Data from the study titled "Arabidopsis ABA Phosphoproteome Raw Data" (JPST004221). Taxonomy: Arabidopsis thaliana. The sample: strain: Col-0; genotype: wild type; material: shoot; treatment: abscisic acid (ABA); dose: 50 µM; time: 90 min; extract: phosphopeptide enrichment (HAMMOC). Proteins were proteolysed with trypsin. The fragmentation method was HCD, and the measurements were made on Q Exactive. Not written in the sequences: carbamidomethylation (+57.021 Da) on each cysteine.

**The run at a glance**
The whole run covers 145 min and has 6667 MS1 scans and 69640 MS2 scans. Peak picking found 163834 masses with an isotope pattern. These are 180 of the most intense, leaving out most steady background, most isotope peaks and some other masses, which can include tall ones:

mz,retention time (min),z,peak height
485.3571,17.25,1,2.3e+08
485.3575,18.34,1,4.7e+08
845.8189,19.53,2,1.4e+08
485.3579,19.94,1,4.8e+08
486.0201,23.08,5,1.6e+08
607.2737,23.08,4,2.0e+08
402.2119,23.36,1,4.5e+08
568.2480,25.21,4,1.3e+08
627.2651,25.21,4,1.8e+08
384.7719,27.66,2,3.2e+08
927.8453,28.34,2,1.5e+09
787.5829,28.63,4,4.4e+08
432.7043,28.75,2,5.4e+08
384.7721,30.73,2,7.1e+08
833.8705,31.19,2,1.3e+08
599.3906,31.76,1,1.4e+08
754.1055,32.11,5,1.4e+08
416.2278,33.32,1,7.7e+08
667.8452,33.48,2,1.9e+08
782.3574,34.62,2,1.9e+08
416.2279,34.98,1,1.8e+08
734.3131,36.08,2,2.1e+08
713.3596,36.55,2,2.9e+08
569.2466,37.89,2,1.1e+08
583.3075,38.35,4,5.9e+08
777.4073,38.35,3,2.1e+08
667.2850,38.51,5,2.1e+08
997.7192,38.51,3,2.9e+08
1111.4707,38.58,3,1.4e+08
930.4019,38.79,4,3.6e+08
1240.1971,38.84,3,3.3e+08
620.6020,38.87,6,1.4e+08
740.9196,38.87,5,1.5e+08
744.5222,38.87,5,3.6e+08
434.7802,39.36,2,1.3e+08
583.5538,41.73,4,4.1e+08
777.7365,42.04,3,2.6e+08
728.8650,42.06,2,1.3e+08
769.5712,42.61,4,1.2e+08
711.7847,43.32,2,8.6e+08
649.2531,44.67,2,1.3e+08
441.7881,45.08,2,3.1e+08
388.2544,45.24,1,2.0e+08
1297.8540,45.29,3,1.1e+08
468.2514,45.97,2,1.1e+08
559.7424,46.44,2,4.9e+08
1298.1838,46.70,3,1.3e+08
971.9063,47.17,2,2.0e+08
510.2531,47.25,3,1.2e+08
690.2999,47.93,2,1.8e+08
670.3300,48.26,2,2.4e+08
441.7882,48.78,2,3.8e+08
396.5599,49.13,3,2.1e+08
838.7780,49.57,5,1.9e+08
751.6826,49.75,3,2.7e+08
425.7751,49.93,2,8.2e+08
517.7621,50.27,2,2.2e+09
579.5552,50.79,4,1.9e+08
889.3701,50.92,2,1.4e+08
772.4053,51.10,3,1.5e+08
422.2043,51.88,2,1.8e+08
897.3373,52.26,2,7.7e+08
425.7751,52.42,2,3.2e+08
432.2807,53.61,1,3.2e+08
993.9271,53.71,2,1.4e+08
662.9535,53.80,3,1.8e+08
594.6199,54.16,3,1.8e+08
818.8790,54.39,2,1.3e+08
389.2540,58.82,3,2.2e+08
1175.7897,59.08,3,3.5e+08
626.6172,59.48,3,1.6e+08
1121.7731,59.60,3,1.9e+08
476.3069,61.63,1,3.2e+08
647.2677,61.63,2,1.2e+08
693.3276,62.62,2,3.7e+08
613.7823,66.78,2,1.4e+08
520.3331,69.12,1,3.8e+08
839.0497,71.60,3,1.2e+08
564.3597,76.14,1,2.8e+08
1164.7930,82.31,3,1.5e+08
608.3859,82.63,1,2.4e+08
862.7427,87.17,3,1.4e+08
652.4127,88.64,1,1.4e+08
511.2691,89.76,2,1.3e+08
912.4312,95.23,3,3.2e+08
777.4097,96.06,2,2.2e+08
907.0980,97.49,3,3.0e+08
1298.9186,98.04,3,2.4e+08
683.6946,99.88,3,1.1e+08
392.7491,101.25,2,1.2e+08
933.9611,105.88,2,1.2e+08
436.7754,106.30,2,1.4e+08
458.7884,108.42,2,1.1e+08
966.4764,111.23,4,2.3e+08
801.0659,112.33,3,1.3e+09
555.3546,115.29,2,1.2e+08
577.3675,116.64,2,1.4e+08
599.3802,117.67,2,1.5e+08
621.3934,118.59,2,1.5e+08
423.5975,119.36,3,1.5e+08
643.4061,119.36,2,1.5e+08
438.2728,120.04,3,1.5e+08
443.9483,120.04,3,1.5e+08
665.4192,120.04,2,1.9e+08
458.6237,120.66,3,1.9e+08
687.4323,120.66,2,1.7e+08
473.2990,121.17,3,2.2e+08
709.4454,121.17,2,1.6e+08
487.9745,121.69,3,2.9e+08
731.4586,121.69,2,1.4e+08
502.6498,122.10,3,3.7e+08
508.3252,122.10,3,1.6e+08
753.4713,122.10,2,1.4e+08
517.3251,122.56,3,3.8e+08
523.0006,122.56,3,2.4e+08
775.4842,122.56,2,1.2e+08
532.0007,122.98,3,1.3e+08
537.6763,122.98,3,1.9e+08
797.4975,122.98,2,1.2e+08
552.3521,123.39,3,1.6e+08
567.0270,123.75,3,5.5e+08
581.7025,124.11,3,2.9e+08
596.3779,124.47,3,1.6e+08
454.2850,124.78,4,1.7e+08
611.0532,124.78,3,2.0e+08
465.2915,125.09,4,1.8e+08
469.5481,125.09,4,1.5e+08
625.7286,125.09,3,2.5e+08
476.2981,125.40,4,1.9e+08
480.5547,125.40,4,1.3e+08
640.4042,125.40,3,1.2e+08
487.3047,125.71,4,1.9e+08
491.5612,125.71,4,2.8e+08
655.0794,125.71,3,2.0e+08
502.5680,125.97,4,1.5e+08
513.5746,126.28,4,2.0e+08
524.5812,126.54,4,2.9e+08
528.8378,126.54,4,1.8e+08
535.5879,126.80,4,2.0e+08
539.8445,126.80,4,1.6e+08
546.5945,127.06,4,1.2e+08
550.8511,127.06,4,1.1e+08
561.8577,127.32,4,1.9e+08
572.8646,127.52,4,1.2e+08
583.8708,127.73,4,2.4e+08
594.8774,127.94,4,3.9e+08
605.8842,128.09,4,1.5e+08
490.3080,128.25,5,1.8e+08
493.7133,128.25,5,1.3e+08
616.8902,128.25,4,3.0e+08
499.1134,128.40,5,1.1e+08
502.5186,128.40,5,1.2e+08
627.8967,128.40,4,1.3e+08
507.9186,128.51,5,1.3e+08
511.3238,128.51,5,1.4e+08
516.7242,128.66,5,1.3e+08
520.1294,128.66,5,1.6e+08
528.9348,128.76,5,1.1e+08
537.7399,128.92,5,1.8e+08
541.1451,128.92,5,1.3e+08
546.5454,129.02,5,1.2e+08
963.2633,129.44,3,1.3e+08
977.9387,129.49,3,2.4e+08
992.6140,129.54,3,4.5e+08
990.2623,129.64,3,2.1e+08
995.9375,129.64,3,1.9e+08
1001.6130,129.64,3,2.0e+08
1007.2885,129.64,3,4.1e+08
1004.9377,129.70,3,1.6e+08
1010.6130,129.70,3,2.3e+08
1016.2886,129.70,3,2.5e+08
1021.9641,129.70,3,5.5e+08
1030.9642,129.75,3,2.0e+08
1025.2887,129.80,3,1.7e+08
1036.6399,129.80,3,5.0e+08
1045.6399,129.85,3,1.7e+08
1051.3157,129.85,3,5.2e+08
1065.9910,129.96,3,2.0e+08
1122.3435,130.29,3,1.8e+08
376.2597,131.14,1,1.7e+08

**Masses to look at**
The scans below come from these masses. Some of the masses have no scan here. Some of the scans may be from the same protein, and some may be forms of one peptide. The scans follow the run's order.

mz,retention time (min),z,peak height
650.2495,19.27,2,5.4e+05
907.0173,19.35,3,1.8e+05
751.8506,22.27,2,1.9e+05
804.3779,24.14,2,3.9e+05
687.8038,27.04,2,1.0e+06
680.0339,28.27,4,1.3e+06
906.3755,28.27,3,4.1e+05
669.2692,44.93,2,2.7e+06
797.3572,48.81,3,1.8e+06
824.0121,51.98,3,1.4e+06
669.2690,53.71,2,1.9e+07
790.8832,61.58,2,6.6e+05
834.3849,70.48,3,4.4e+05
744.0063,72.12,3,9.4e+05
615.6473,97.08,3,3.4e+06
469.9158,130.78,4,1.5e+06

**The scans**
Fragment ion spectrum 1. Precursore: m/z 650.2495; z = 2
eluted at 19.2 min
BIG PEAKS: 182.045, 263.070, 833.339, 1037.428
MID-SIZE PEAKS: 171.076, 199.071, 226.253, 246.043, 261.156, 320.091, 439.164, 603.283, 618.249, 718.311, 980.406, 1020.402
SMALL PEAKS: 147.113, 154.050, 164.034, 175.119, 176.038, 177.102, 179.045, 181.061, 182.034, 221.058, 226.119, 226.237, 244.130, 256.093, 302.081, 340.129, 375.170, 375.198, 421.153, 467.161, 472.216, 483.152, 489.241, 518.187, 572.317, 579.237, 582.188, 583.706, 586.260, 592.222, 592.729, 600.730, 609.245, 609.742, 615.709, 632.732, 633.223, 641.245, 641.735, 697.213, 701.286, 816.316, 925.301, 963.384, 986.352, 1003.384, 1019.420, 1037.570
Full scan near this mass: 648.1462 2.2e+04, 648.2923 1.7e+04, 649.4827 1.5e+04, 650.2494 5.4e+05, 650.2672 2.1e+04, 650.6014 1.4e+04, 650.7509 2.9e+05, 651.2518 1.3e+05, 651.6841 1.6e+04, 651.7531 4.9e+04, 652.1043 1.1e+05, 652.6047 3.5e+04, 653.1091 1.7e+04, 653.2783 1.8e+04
Candidates, best first:
1) DM[+15.9949]GFDDNNNNK	99%
Source protein: Rho GDP-dissociation inhibitor 1 (GDI1, Q9SFC6)
Assignments: {"y1+": 147.113, "b2-CH4SO+": 199.071, "y2-NH3+": 244.130, "b3-CH4SO+": 256.093, "y2+": 261.156, "b2+": 263.070, "b3-H2O+": 302.081, "b3+": 320.091, "y3+": 375.198, "a4+": 439.164, "b4+": 467.161, "y4-NH3+": 472.216, "y4+": 489.241, "b5-CH4SO+": 518.187, "b5+": 582.188, "y5-NH3+": 586.260, "y5+": 603.283, "precursor-CH4SO++": 618.249, "precursor-H2O++": 641.245, "precursor-NH3++": 641.735, "b6+": 697.213, "y6-NH3+": 701.286, "y6+": 718.311, "y7-NH3+": 816.316, "y7+": 833.339, "b8+": 925.301, "y8-NH3+": 963.384, "y8+": 980.406, "y9-H2O+": 1019.420, "y9-NH3+": 1020.402, "y9+": 1037.428}

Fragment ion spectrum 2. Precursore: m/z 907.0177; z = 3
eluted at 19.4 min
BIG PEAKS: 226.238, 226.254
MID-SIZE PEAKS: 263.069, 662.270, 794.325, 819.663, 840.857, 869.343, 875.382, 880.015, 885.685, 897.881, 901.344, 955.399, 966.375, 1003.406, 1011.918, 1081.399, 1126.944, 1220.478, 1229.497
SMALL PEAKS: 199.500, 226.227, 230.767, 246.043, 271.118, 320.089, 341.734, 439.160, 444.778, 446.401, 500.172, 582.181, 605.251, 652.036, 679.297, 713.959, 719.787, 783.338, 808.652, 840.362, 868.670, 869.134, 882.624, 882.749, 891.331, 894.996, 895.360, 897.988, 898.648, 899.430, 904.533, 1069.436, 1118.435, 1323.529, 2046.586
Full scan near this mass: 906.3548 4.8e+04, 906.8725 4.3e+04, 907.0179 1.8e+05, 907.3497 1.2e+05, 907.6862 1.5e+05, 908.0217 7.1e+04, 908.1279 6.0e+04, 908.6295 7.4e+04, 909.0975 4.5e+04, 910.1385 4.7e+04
Candidates, best first:
1) DM[+15.9949]GFDDNNN[+0.9840]NKNNKDGDDENSSSR	45%
2) DM[+15.9949]GFDDNNNN[+0.9840]KNNKDGDDENSSSR	25%
3) DM[+15.9949]GFDDNNNNKN[+0.9840]NKDGDDENSSSR	15%
4) DM[+15.9949]GFDDN[+0.9840]NNNKNNKDGDDENSSSR	5%
The fragments leave the site open.
Source protein: Rho GDP-dissociation inhibitor 1 (GDI1, Q9SFC6)
Assignments, taking the likeliest candidate: {"b2+": 263.069, "b3+": 320.089, "b5+": 582.181, "y11++": 605.251, "y12++": 662.270, "y6+": 679.297, "y14++": 783.338, "y7+": 794.325, "y22+++": 819.663, "y15++": 840.362, "y15++ 13C": 840.857, "y23+++": 868.670, "precursor-CH4SO+++": 885.685, "y8-H2O+": 891.331, "y16++": 897.881, "precursor-NH3+++": 901.344, "y9+": 966.375, "y18-NH3++": 1003.406, "y18++": 1011.918, "y19++": 1069.436, "y10+": 1081.399, "y20-NH3++": 1118.435, "y20++": 1126.944, "y22-NH3++": 1220.478, "y12+": 1323.529}

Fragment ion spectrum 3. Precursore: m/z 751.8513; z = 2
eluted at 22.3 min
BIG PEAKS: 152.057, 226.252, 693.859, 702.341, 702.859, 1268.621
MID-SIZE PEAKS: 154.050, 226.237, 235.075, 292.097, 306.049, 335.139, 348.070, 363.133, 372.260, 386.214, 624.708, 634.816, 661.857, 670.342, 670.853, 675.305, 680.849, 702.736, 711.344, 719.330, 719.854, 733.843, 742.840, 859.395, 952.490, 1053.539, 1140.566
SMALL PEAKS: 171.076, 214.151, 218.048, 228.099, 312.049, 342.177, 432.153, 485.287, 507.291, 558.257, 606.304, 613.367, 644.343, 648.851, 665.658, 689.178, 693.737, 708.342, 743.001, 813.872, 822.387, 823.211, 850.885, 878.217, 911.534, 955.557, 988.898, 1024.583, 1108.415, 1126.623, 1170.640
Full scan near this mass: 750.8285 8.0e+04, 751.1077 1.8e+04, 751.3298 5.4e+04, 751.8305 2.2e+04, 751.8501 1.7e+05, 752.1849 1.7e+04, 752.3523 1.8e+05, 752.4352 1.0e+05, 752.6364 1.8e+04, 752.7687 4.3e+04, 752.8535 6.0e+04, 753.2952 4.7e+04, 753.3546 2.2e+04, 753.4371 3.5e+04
Candidates, best first:
1) SM[+15.9949]GASTLQATS[+79.9663]PKK	95%
2) SM[+15.9949]GASTLQAT[+79.9663]SPKK	5%
The fragments leave the site open.
Source protein: Protein BPS1, chloroplastic (BPS1, Q9LMM6)
Assignments, taking the likeliest candidate: {"b2-CH4SO+": 171.076, "b3-CH4SO+": 228.099, "b2+": 235.075, "b3+": 292.097, "a4+": 335.139, "b4+": 363.133, "y3+": 372.260, "b5-H2O+": 432.153, "y11++": 606.304, "y6-H3PO4+": 613.367, "y12++": 634.816, "precursor-H3PO4++": 702.859, "y6+": 711.344, "precursor-CH4SO++": 719.854, "precursor-H2O++": 742.840, "y8+": 952.490, "y9-H3PO4+": 955.557, "y9+": 1053.539, "y10+": 1140.566, "y12-H3PO4+": 1170.640, "y12+": 1268.621}

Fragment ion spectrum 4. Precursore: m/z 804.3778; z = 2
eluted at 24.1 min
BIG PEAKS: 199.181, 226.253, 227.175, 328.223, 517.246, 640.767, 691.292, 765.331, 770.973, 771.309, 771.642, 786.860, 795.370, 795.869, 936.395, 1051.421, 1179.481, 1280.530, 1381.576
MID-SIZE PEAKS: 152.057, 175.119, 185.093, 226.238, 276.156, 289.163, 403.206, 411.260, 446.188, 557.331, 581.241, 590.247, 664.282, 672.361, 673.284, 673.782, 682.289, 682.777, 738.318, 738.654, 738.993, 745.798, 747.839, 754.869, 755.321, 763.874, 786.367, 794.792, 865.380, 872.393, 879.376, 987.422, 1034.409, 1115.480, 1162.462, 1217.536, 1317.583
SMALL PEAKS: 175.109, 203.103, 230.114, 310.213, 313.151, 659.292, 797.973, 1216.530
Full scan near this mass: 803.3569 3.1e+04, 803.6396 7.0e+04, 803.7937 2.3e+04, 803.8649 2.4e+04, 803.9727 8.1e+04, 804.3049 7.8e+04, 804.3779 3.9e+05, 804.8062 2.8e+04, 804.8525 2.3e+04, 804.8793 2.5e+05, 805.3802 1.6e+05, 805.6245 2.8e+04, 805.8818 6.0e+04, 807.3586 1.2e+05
Candidates, best first:
1) LLTTQDGNTM[+15.9949]NNNR	99%
Source protein: Probably inactive leucine-rich repeat receptor-like protein kinase At3g28040 (At3g28040, Q9LRT1)
Assignments: {"internal-TT-CO": 175.109, "y1+": 175.119, "internal-TT-H2O": 185.093, "a2+": 199.181, "internal-TT": 203.103, "b2+": 227.175, "internal-TQ": 230.114, "y2+": 289.163, "b3-H2O+": 310.213, "b3+": 328.223, "y3+": 403.206, "b4-H2O+": 411.260, "internal-TTQD": 446.188, "y4+": 517.246, "b5+": 557.331, "y10-H2O++": 581.241, "y10++": 590.247, "y11++": 640.767, "y12-CH4SO++": 659.292, "y5+": 664.282, "b6+": 672.361, "y12-H2O++": 682.289, "y12-NH3++": 682.777, "y12++": 691.292, "y13++": 747.839, "y6+": 765.331, "precursor-H2O++": 795.370, "precursor-NH3++": 795.869, "y8-CH4SO+": 872.393, "y7+": 879.376, "y8+": 936.395, "y9-CH4SO+": 987.422, "y9+": 1051.421, "y10-CH4SO+": 1115.480, "y10-NH3+": 1162.462, "y10+": 1179.481, "y11-CH4SO+": 1216.530, "y11-CH4SO+ 13C": 1217.536, "y11+": 1280.530, "y12-CH4SO+": 1317.583, "y12+": 1381.576}

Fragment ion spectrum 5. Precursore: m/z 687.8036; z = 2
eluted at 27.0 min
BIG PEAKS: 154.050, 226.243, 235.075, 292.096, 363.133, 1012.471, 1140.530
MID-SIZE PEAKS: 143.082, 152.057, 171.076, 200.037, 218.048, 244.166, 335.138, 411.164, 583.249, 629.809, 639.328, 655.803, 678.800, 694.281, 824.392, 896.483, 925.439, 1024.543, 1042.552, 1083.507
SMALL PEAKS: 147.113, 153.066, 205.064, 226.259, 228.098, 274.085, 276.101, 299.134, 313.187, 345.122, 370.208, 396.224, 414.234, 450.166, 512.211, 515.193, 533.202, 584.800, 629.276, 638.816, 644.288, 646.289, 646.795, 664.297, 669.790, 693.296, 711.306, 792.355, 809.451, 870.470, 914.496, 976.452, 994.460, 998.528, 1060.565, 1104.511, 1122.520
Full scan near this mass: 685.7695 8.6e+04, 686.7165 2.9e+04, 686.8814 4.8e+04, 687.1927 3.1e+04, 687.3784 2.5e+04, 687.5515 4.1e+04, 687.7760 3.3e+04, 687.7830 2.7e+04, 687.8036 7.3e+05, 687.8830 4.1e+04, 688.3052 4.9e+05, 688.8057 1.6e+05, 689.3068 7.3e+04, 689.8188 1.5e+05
Compared with scan 3, this peptide measures about 128.10 Da lighter. Shared peaks include scan 3's b2+, b3+ and b4+. Moved by the same mass: that scan's y3+ to 244.166 (y2+ here), y6+ to 583.249 (y5+ here), y8+ to 824.392 (y7+ here), y9+ to 925.439 (y8+ here), y10+ to 1012.471 (y9+ here).
Candidates, best first:
1) SM[+15.9949]GASTLQATS[+79.9663]PK	99%
Source protein: Protein BPS1, chloroplastic (BPS1, Q9LMM6)
Assignments: {"y1+": 147.113, "b2-CH4SO+": 171.076, "internal-M[+15.9949]G": 205.064, "b3-CH4SO+": 228.098, "b2+": 235.075, "y2+": 244.166, "b3-H2O+": 274.085, "internal-M[+15.9949]GA": 276.101, "b3+": 292.096, "b4-CH4SO+": 299.134, "y3-H3PO4+": 313.187, "a4+": 335.138, "b4-H2O+": 345.122, "b4+": 363.133, "y3+": 411.164, "y4-H3PO4+": 414.234, "b5+": 450.166, "y4+": 512.211, "b6-H2O+": 533.202, "y5+": 583.249, "precursor-H3PO4++": 638.816, "y12++": 644.288, "b7-H2O+": 646.289, "precursor-CH4SO++": 655.803, "b7+": 664.297, "precursor-H2O++": 678.800, "y6-H2O+": 693.296, "y6-NH3+": 694.281, "y6+": 711.306, "b8+": 792.355, "y7+": 824.392, "y9-H3PO4+": 914.496, "y8+": 925.439, "y9-H2O+": 994.460, "y9+": 1012.471, "y11-H3PO4+": 1042.552, "y10+": 1083.507, "y11-H2O+": 1122.520, "y11+": 1140.530}

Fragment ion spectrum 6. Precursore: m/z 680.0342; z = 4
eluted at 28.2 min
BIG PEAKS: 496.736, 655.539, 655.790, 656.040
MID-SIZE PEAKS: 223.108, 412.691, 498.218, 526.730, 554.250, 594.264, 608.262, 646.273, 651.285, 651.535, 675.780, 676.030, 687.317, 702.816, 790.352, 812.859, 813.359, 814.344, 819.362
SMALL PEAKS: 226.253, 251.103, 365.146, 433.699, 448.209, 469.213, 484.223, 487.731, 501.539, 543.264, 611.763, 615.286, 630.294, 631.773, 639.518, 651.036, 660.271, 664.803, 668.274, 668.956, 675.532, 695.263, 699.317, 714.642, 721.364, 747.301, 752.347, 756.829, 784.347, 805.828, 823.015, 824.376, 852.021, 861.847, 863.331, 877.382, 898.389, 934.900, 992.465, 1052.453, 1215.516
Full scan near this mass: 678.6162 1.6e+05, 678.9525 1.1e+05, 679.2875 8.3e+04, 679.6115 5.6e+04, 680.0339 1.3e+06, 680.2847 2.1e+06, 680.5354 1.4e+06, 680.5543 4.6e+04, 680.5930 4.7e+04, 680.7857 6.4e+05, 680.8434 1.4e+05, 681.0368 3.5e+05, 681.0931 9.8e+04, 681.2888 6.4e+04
Candidates, best first:
1) YSNLHHNEGYLS[+79.9663]DDPAHGSGSSHR	99%
Source protein: MYB transcription factor (At3g16350, Q6R0G6)
Assignments: {"a2+": 223.108, "b2+": 251.103, "b3+": 365.146, "y8++": 412.691, "b7++": 433.699, "y9++": 448.209, "y4-NH3+": 469.213, "y10-H2O++": 487.731, "y10++": 496.736, "b8++": 498.218, "y14+++": 501.539, "b9++": 526.730, "y5+": 543.264, "y11++": 554.250, "b10++": 608.262, "y12++": 611.763, "b5+": 615.286, "y6+": 630.294, "y13-H3PO4++": 646.273, "precursor-H3PO4++++": 655.539, "precursor-H3PO4++++ 13C": 655.790, "precursor-H3PO4++++ 13C2": 656.040, "b11++": 664.803, "precursor-H2O++++": 675.532, "precursor-NH3++++": 675.780, "precursor-NH3++++ 13C": 676.030, "y7+": 687.317, "y13++": 695.263, "b12-H3PO4++": 699.317, "y14-H3PO4++": 702.816, "y20+++": 747.301, "b6+": 752.347, "b13-H3PO4++": 756.829, "y15-H3PO4++": 784.347, "y16-H3PO4++": 812.859, "y16-H3PO4++ 13C": 813.359, "b14-H3PO4++": 814.344, "y22+++": 823.015, "y8+": 824.376, "y23+++": 852.021, "y16++": 861.847, "b14++": 863.331, "y17-H3PO4++": 877.382, "b16-H3PO4++": 898.389, "y10+": 992.465, "b9+": 1052.453, "b10+": 1215.516}

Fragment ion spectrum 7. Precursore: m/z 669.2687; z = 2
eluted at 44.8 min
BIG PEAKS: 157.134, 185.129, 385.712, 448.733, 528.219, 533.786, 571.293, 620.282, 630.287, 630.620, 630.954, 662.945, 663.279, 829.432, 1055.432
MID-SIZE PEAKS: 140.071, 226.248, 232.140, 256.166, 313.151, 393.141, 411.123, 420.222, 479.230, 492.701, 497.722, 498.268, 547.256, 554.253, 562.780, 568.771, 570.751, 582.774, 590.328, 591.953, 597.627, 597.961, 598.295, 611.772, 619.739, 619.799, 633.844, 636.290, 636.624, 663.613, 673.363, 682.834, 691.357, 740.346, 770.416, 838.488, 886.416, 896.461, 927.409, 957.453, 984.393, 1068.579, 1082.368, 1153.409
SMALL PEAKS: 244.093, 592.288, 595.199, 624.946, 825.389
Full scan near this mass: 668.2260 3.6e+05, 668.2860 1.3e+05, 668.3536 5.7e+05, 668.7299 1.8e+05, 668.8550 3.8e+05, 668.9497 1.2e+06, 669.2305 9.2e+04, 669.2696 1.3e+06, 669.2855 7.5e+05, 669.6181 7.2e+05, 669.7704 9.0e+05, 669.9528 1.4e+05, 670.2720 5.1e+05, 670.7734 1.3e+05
Candidates, best first:
1) ALASFRS[+79.9663]NPT[+79.9663]N	55%
2) ALAS[+79.9663]FRSNPT[+79.9663]N	35%
The fragments leave the site open.
Source protein: Probable aquaporin PIP2-8 (PIP2-8, Q9ZVX8)
Assignments, taking the likeliest candidate: {"a2+": 157.134, "b2+": 185.129, "b3+": 256.166, "y3-H3PO4+": 313.151, "y3+": 411.123, "y8-H3PO4++": 492.701, "y9-H3PO4++": 528.219, "b10-H3PO4++": 554.253, "precursor-H3PO4++": 620.282, "b8-H3PO4+": 829.432, "b8+": 927.409, "y8-H3PO4+": 984.393, "y9-H3PO4+": 1055.432, "y8+": 1082.368, "y9+": 1153.409}

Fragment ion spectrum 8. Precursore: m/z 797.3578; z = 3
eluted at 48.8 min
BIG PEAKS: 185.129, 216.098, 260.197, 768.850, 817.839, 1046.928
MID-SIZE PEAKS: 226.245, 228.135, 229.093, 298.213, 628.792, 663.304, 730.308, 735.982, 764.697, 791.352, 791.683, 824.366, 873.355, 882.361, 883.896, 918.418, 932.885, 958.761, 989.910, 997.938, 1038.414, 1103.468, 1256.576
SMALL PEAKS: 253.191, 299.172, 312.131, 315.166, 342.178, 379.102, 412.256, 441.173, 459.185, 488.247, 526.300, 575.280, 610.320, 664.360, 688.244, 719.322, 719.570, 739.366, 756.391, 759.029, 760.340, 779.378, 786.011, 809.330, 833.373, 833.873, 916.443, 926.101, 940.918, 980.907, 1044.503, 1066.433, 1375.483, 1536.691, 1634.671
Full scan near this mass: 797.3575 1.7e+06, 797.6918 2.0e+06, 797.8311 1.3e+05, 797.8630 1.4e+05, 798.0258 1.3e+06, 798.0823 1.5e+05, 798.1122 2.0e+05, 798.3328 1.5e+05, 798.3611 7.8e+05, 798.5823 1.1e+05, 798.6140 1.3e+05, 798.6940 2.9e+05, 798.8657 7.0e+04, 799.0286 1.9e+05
Candidates, best first:
1) LAINNTEPNS[+79.9663]PDQHDSTTDIK	99%
Source protein: Probably inactive leucine-rich repeat receptor-like protein kinase At5g58150 (At5g58150, Q9LVN2)
Assignments: {"b2+": 185.129, "internal-NT": 216.098, "internal-IN": 228.135, "internal-NN": 229.093, "y2+": 260.197, "b3+": 298.213, "internal-AIN": 299.172, "internal-INN": 342.178, "internal-PNS[+79.9663]": 379.102, "b4+": 412.256, "internal-HDST": 441.173, "internal-NNTE": 459.185, "b5+": 526.300, "b6-NH3+": 610.320, "y11++": 628.792, "y12-H3PO4++": 663.304, "y19+++": 735.982, "b7-NH3+": 739.366, "b7+": 756.391, "precursor-H3PO4+++": 764.697, "y14-H3PO4++": 768.850, "y7+": 779.378, "precursor-H2O+++": 791.352, "precursor-NH3+++": 791.683, "y14-NH3++": 809.330, "y14++": 817.839, "y15-H3PO4++": 833.373, "y15-H3PO4++ 13C": 833.873, "y15-H2O++": 873.355, "y15++": 882.361, "y16-H3PO4++": 883.896, "y8+": 916.443, "y16++": 932.885, "y17-H3PO4++": 940.918, "y17-H2O++": 980.907, "y17++": 989.910, "y18-H3PO4++": 997.938, "y18-NH3++": 1038.414, "y9+": 1044.503, "y18++": 1046.928, "y19++": 1103.468, "y11+": 1256.576, "y14-H3PO4+": 1536.691, "y14+": 1634.671}

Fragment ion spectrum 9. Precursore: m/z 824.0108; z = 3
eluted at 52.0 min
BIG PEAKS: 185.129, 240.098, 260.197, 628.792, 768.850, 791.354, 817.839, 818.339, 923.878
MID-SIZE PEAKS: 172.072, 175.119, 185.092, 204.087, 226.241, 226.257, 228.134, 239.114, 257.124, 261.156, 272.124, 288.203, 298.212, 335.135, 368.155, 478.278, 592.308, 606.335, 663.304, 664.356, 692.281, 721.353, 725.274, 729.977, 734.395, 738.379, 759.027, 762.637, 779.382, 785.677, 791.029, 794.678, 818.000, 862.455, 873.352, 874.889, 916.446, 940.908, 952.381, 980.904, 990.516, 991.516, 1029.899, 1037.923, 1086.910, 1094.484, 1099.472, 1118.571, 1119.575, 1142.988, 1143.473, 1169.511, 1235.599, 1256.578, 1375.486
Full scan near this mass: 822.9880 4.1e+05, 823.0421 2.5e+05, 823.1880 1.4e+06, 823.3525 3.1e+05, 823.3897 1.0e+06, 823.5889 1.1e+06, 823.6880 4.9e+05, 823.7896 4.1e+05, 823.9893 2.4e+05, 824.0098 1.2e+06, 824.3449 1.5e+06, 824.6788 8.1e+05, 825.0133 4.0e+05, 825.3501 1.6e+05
Compared with scan 8, the neutral mass is about 79.96 Da heavier. Recurring here: scan 8's b2+, b3+, y2+, y7+, y8+, y11+, y11++ and y14++. Shifted by that mass, divided by the ion's charge: scan 8's y17++ to 1029.899, y18++ to 1086.910, y19+++ to 762.637.
Candidates, best first:
1) LAINNT[+79.9663]EPNS[+79.9663]PDQHDSTTDIK	99%
Source protein: Probably inactive leucine-rich repeat receptor-like protein kinase At5g58150 (At5g58150, Q9LVN2)
Assignments: {"b2+": 185.129, "internal-IN": 228.134, "y2+": 260.197, "b3+": 298.212, "y11++": 628.792, "y12-H3PO4++": 663.304, "y6+": 664.356, "b7-H3PO4+": 738.379, "y19+++": 762.637, "y14-H3PO4++": 768.850, "y7+": 779.382, "precursor-H3PO4+++": 791.354, "y14++": 817.839, "precursor-H2O+++": 818.000, "precursor-NH3+++": 818.339, "y15-H2O++": 873.352, "y8+": 916.446, "y16-H3PO4++": 923.878, "y17-H3PO4++": 980.904, "y17++": 1029.899, "y18-H3PO4++": 1037.923, "y18++": 1086.910, "y11+": 1256.578}

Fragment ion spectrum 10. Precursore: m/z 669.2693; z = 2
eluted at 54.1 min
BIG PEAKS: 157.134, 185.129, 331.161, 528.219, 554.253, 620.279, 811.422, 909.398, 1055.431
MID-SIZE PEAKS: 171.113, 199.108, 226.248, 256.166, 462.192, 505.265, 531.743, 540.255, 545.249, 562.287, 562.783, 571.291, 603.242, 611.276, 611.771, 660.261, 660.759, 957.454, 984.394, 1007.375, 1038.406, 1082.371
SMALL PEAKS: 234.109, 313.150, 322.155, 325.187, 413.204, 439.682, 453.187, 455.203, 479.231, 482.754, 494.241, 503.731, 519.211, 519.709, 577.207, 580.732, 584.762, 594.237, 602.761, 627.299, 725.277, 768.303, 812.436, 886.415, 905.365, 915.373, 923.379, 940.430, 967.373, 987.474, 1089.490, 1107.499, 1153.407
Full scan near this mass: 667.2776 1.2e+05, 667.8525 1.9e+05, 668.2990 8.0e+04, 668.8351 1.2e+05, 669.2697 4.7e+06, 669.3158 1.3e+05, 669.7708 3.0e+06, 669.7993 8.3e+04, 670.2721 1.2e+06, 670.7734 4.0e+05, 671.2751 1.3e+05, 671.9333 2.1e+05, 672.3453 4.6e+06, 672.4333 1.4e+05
Candidates, best first:
1) ALAS[+79.9663]FRS[+79.9663]NPTN	99%
Source protein: Probable aquaporin PIP2-8 (PIP2-8, Q9ZVX8)
Assignments: {"a2+": 157.134, "internal-PT-CO": 171.113, "b2+": 185.129, "internal-PT": 199.108, "y2+": 234.109, "b3+": 256.166, "y3-H2O+": 313.150, "b4-H3PO4+": 325.187, "y3+": 331.161, "b8-H3PO4++": 455.203, "b9-H3PO4++": 503.731, "y9-H3PO4++": 528.219, "b10-H3PO4++": 554.253, "y9++": 577.207, "y10-H3PO4++": 584.762, "b10-H2O++": 594.237, "b10++": 603.242, "precursor-H3PO4++": 620.279, "precursor-H2O++": 660.261, "precursor-NH3++": 660.759, "y6+": 768.303, "b8-H3PO4+": 909.398, "y7+": 915.373, "y8-H3PO4+": 984.394, "b8+": 1007.375, "y9-H3PO4+": 1055.431, "y8+": 1082.371, "b10-H3PO4+": 1107.499, "y9+": 1153.407}

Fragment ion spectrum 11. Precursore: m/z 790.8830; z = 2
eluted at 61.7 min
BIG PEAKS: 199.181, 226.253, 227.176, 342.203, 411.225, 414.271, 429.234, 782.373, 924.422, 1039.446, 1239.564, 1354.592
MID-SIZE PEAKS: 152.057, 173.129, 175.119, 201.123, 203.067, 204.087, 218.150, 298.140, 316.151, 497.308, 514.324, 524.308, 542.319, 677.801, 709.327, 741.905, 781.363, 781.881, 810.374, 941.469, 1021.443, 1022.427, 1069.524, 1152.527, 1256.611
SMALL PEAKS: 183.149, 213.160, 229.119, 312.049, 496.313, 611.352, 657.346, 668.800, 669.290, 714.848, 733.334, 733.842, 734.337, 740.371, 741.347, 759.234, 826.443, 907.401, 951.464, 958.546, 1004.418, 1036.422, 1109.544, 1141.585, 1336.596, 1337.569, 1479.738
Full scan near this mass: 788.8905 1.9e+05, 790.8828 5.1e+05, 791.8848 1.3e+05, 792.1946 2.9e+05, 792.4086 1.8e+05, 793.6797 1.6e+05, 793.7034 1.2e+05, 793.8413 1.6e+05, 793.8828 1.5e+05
Candidates, best first:
1) LLDSIDNTNT[+79.9663]PVAK	99%
Source protein: Methyl-CpG-binding domain-containing protein 2 (MBD2, Q8LA53)
Assignments: {"a2+": 199.181, "y2-NH3+": 201.123, "internal-DS": 203.067, "y2+": 218.150, "b2+": 227.176, "internal-LD": 229.119, "internal-LDS-H2O": 298.140, "internal-LDS": 316.151, "b3+": 342.203, "b4-H2O+": 411.225, "y4+": 414.271, "b4+": 429.234, "y5-H3PO4+": 497.308, "a5+": 514.324, "b5-H2O+": 524.308, "b5+": 542.319, "y6-H3PO4+": 611.352, "b6+": 657.346, "y12-NH3++": 669.290, "y12++": 677.801, "y6+": 709.327, "y13++": 734.337, "precursor-H2O++": 781.881, "precursor-NH3++": 782.373, "y7+": 810.374, "y8-H3PO4+": 826.443, "y8+": 924.422, "y9-H3PO4+": 941.469, "y9-H2O+": 1021.443, "y9-NH3+": 1022.427, "y9+": 1039.446, "b10-H3PO4+": 1069.524, "y11-H3PO4+": 1141.585, "y10+": 1152.527, "y11+": 1239.564, "y12-H3PO4+": 1256.611, "y12-NH3+": 1337.569, "y12+": 1354.592}

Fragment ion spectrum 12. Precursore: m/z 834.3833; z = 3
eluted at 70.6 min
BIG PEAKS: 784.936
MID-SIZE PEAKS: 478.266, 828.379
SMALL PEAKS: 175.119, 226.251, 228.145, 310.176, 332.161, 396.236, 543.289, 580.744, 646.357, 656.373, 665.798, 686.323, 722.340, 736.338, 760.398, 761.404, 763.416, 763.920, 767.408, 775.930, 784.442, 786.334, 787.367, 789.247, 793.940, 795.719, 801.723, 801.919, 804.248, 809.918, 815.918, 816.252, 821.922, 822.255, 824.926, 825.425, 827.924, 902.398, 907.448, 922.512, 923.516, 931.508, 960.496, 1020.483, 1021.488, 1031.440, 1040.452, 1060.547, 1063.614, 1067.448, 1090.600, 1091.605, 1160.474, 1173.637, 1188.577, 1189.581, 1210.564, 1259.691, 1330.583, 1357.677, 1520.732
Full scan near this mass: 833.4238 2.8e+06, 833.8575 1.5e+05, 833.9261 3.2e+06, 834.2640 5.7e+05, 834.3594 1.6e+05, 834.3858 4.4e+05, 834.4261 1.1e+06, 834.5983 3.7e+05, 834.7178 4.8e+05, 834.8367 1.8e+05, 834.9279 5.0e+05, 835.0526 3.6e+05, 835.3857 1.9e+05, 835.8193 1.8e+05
Candidates, best first:
1) ELS[+79.9663]LNHGQVIGLEEDTSSNHNK	90%
Source protein: Probable WRKY transcription factor 2 (WRKY2, Q9FG77)
Assignments: {"y10++": 580.744, "y12++": 665.798, "y6+": 686.323, "y13++": 722.340, "y7+": 787.367, "precursor-H3PO4+++": 801.723, "precursor-H2O+++": 828.379, "y8+": 902.398, "b9-H3PO4+": 960.496, "y9+": 1031.440, "b9-H2O+": 1040.452, "y10+": 1160.474, "b11-H2O+": 1210.564, "y12+": 1330.583}

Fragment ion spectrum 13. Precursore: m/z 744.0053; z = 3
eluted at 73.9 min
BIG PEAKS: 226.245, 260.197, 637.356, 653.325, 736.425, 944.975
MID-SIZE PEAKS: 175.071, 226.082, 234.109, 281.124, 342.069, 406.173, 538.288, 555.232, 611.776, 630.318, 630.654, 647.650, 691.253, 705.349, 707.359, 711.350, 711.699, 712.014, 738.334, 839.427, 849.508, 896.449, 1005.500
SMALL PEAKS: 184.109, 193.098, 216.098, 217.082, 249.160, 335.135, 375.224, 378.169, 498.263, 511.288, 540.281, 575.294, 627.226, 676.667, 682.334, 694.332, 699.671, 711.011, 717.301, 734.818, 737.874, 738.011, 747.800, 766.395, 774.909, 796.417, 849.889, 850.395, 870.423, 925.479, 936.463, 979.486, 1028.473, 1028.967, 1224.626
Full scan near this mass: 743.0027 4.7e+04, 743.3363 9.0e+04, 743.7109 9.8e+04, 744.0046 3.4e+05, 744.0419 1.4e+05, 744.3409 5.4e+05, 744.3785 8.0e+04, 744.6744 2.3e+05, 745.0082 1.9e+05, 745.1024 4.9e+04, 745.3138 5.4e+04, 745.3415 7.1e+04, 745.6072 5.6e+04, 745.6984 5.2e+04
Candidates, best first:
1) SSS[+79.9663]PNEDRGENQLVVYDLK	99%
Source protein: Methyl-CpG-binding domain-containing protein 2 (MBD2, Q8LA53)
Assignments: {"b2+": 175.071, "y2+": 260.197, "b3+": 342.069, "y3+": 375.224, "internal-VYD": 378.169, "y4+": 538.288, "b11++": 627.226, "y16+++": 630.318, "y16+++ 13C": 630.654, "y5+": 637.356, "b12++": 691.253, "precursor-H3PO4+++": 711.350, "y6+": 736.425, "precursor-NH3+++": 738.334, "b13++": 747.800, "y13-NH3++": 766.395, "y13++": 774.909, "y14++": 839.427, "y7+": 849.508, "y15++": 896.449, "y16-NH3++": 936.463, "y16++": 944.975, "y17-H3PO4++": 979.486, "y17++": 1028.473, "y17++ 13C": 1028.967}

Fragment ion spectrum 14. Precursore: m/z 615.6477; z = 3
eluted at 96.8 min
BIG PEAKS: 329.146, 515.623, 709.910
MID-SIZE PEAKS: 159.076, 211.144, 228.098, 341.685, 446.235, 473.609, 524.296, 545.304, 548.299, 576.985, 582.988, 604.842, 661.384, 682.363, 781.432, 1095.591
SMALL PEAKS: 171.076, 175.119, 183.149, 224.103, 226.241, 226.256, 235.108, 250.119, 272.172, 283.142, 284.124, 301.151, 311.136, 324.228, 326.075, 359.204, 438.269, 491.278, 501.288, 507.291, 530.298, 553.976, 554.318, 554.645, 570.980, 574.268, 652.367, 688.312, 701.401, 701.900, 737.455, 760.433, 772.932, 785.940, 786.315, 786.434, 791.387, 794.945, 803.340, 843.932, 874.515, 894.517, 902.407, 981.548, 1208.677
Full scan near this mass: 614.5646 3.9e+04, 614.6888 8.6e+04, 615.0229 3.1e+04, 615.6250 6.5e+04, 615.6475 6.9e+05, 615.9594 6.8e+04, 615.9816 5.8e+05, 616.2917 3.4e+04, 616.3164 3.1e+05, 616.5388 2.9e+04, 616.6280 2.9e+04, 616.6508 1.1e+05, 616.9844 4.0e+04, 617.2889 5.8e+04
Candidates, best first:
1) SAS[+79.9663]TPLLNSLVHVSSPR	99%
Source protein: Tetratricopeptide repeat (TPR)-like superfamily protein (At5g20190, F4K464)
Assignments: {"b2+": 159.076, "y1+": 175.119, "internal-PL-CO": 183.149, "internal-PL": 211.144, "b3-H3PO4+": 228.098, "y2+": 272.172, "internal-PLL": 324.228, "b3+": 326.075, "b4-H3PO4+": 329.146, "y6++": 341.685, "y3+": 359.204, "internal-PLLN": 438.269, "y4+": 446.235, "y9++": 491.278, "y14+++": 507.291, "y5+": 545.304, "y10++": 548.299, "precursor-H3PO4+++": 582.988, "y11++": 604.842, "b7-H3PO4+": 652.367, "y12++": 661.384, "y6+": 682.363, "y13-NH3++": 701.401, "y13-NH3++ 13C": 701.900, "y13++": 709.910, "y14++": 760.433, "y7+": 781.432, "y15-H3PO4++": 794.945, "y15++": 843.932, "y8+": 894.517, "y9+": 981.548, "y10+": 1095.591, "y11+": 1208.677}

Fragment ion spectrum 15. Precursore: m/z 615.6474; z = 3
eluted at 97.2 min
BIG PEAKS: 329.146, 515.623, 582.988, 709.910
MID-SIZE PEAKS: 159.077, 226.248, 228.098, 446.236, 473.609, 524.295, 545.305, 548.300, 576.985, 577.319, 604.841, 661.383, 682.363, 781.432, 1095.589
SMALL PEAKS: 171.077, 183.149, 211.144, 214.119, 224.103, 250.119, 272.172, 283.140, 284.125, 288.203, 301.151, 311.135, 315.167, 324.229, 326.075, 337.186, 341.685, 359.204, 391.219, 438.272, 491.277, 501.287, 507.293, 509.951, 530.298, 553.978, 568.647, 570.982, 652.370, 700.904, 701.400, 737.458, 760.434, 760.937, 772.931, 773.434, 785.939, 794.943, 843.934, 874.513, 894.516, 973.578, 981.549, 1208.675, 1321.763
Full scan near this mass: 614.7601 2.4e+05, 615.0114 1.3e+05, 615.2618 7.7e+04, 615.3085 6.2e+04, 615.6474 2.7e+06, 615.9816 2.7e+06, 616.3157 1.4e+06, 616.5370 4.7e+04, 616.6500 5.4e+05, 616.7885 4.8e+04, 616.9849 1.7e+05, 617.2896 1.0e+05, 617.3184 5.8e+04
The same precursor as scan 14 and at about the same time. Shared peaks include scan 14's y10++, y11+, y11++, y12++, y13++, y14++, y14+++ and y15++.
Candidates, best first:
1) SAS[+79.9663]TPLLNSLVHVSSPR	99%
Source protein: Tetratricopeptide repeat (TPR)-like superfamily protein (At5g20190, F4K464)
Assignments: {"b2+": 159.077, "internal-PL-CO": 183.149, "internal-PL": 211.144, "b3-H3PO4+": 228.098, "y2+": 272.172, "internal-LNS": 315.167, "internal-PLL": 324.229, "b3+": 326.075, "b4-H3PO4+": 329.146, "y6++": 341.685, "y3+": 359.204, "y7++": 391.219, "internal-PLLN": 438.272, "y4+": 446.236, "y9++": 491.277, "y14+++": 507.293, "y5+": 545.305, "y10++": 548.300, "precursor-H3PO4+++": 582.988, "y11++": 604.841, "b7-H3PO4+": 652.370, "y12++": 661.383, "y6+": 682.363, "y13-H2O++": 700.904, "y13-NH3++": 701.400, "y13++": 709.910, "y14++": 760.434, "y14++ 13C": 760.937, "y7+": 781.432, "y15-H3PO4++": 794.943, "y15++": 843.934, "y8+": 894.516, "y9+": 981.549, "y10+": 1095.589, "y11+": 1208.675, "y12+": 1321.763}

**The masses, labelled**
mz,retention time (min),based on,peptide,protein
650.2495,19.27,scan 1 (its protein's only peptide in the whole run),DM[+15.9949]GFDDNNNNK,GDI1 (rests on one peptide)
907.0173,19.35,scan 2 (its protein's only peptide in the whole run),DM[+15.9949]GFDDNNN[+0.9840]NKNNKDGDDENSSSR (site uncertain),GDI1 (rests on one peptide)
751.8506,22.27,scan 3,SM[+15.9949]GASTLQATS[+79.9663]PKK (site uncertain),BPS1
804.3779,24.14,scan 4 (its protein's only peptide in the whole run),LLTTQDGNTM[+15.9949]NNNR,At3g28040 (rests on one peptide)
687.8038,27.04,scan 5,SM[+15.9949]GASTLQATS[+79.9663]PK,BPS1
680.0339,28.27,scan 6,YSNLHHNEGYLS[+79.9663]DDPAHGSGSSHR,MYB transcription factor (Q6R0G6)
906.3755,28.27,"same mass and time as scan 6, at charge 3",YSNLHHNEGYLS[+79.9663]DDPAHGSGSSHR,MYB transcription factor (Q6R0G6)
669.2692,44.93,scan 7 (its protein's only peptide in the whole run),ALASFRS[+79.9663]NPT[+79.9663]N (site uncertain),PIP2-8 (rests on one peptide)
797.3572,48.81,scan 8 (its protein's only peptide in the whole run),LAINNTEPNS[+79.9663]PDQHDSTTDIK,At5g58150 (rests on one peptide)
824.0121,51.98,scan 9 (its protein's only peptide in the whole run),LAINNT[+79.9663]EPNS[+79.9663]PDQHDSTTDIK,At5g58150 (rests on one peptide)
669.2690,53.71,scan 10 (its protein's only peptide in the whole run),ALAS[+79.9663]FRS[+79.9663]NPTN,PIP2-8 (rests on one peptide)
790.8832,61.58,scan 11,LLDSIDNTNT[+79.9663]PVAK,MBD2
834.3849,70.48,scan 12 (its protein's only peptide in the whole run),ELS[+79.9663]LNHGQVIGLEEDTSSNHNK,WRKY2 (rests on one peptide)
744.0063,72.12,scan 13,SSS[+79.9663]PNEDRGENQLVVYDLK,MBD2
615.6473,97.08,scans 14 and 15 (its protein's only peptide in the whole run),SAS[+79.9663]TPLLNSLVHVSSPR,Tetratricopeptide repeat (TPR)-like superfamily protein (F4K464) (rests on one peptide)
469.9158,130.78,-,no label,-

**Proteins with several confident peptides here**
- Scans 1 and 2: 2 peptides of Rho GDP-dissociation inhibitor 1 (GDI1, Q9SFC6). These scans cover residues 9-32 of its 240 residues.
- Scans 3 and 5: 2 peptides of Protein BPS1, chloroplastic (BPS1, Q9LMM6). These scans cover residues 327-340 of its 349 residues.
- Scans 11 and 13: 2 peptides of Methyl-CpG-binding domain-containing protein 2 (MBD2, Q8LA53). These scans cover residues 12-30 and 205-218 of its 272 residues.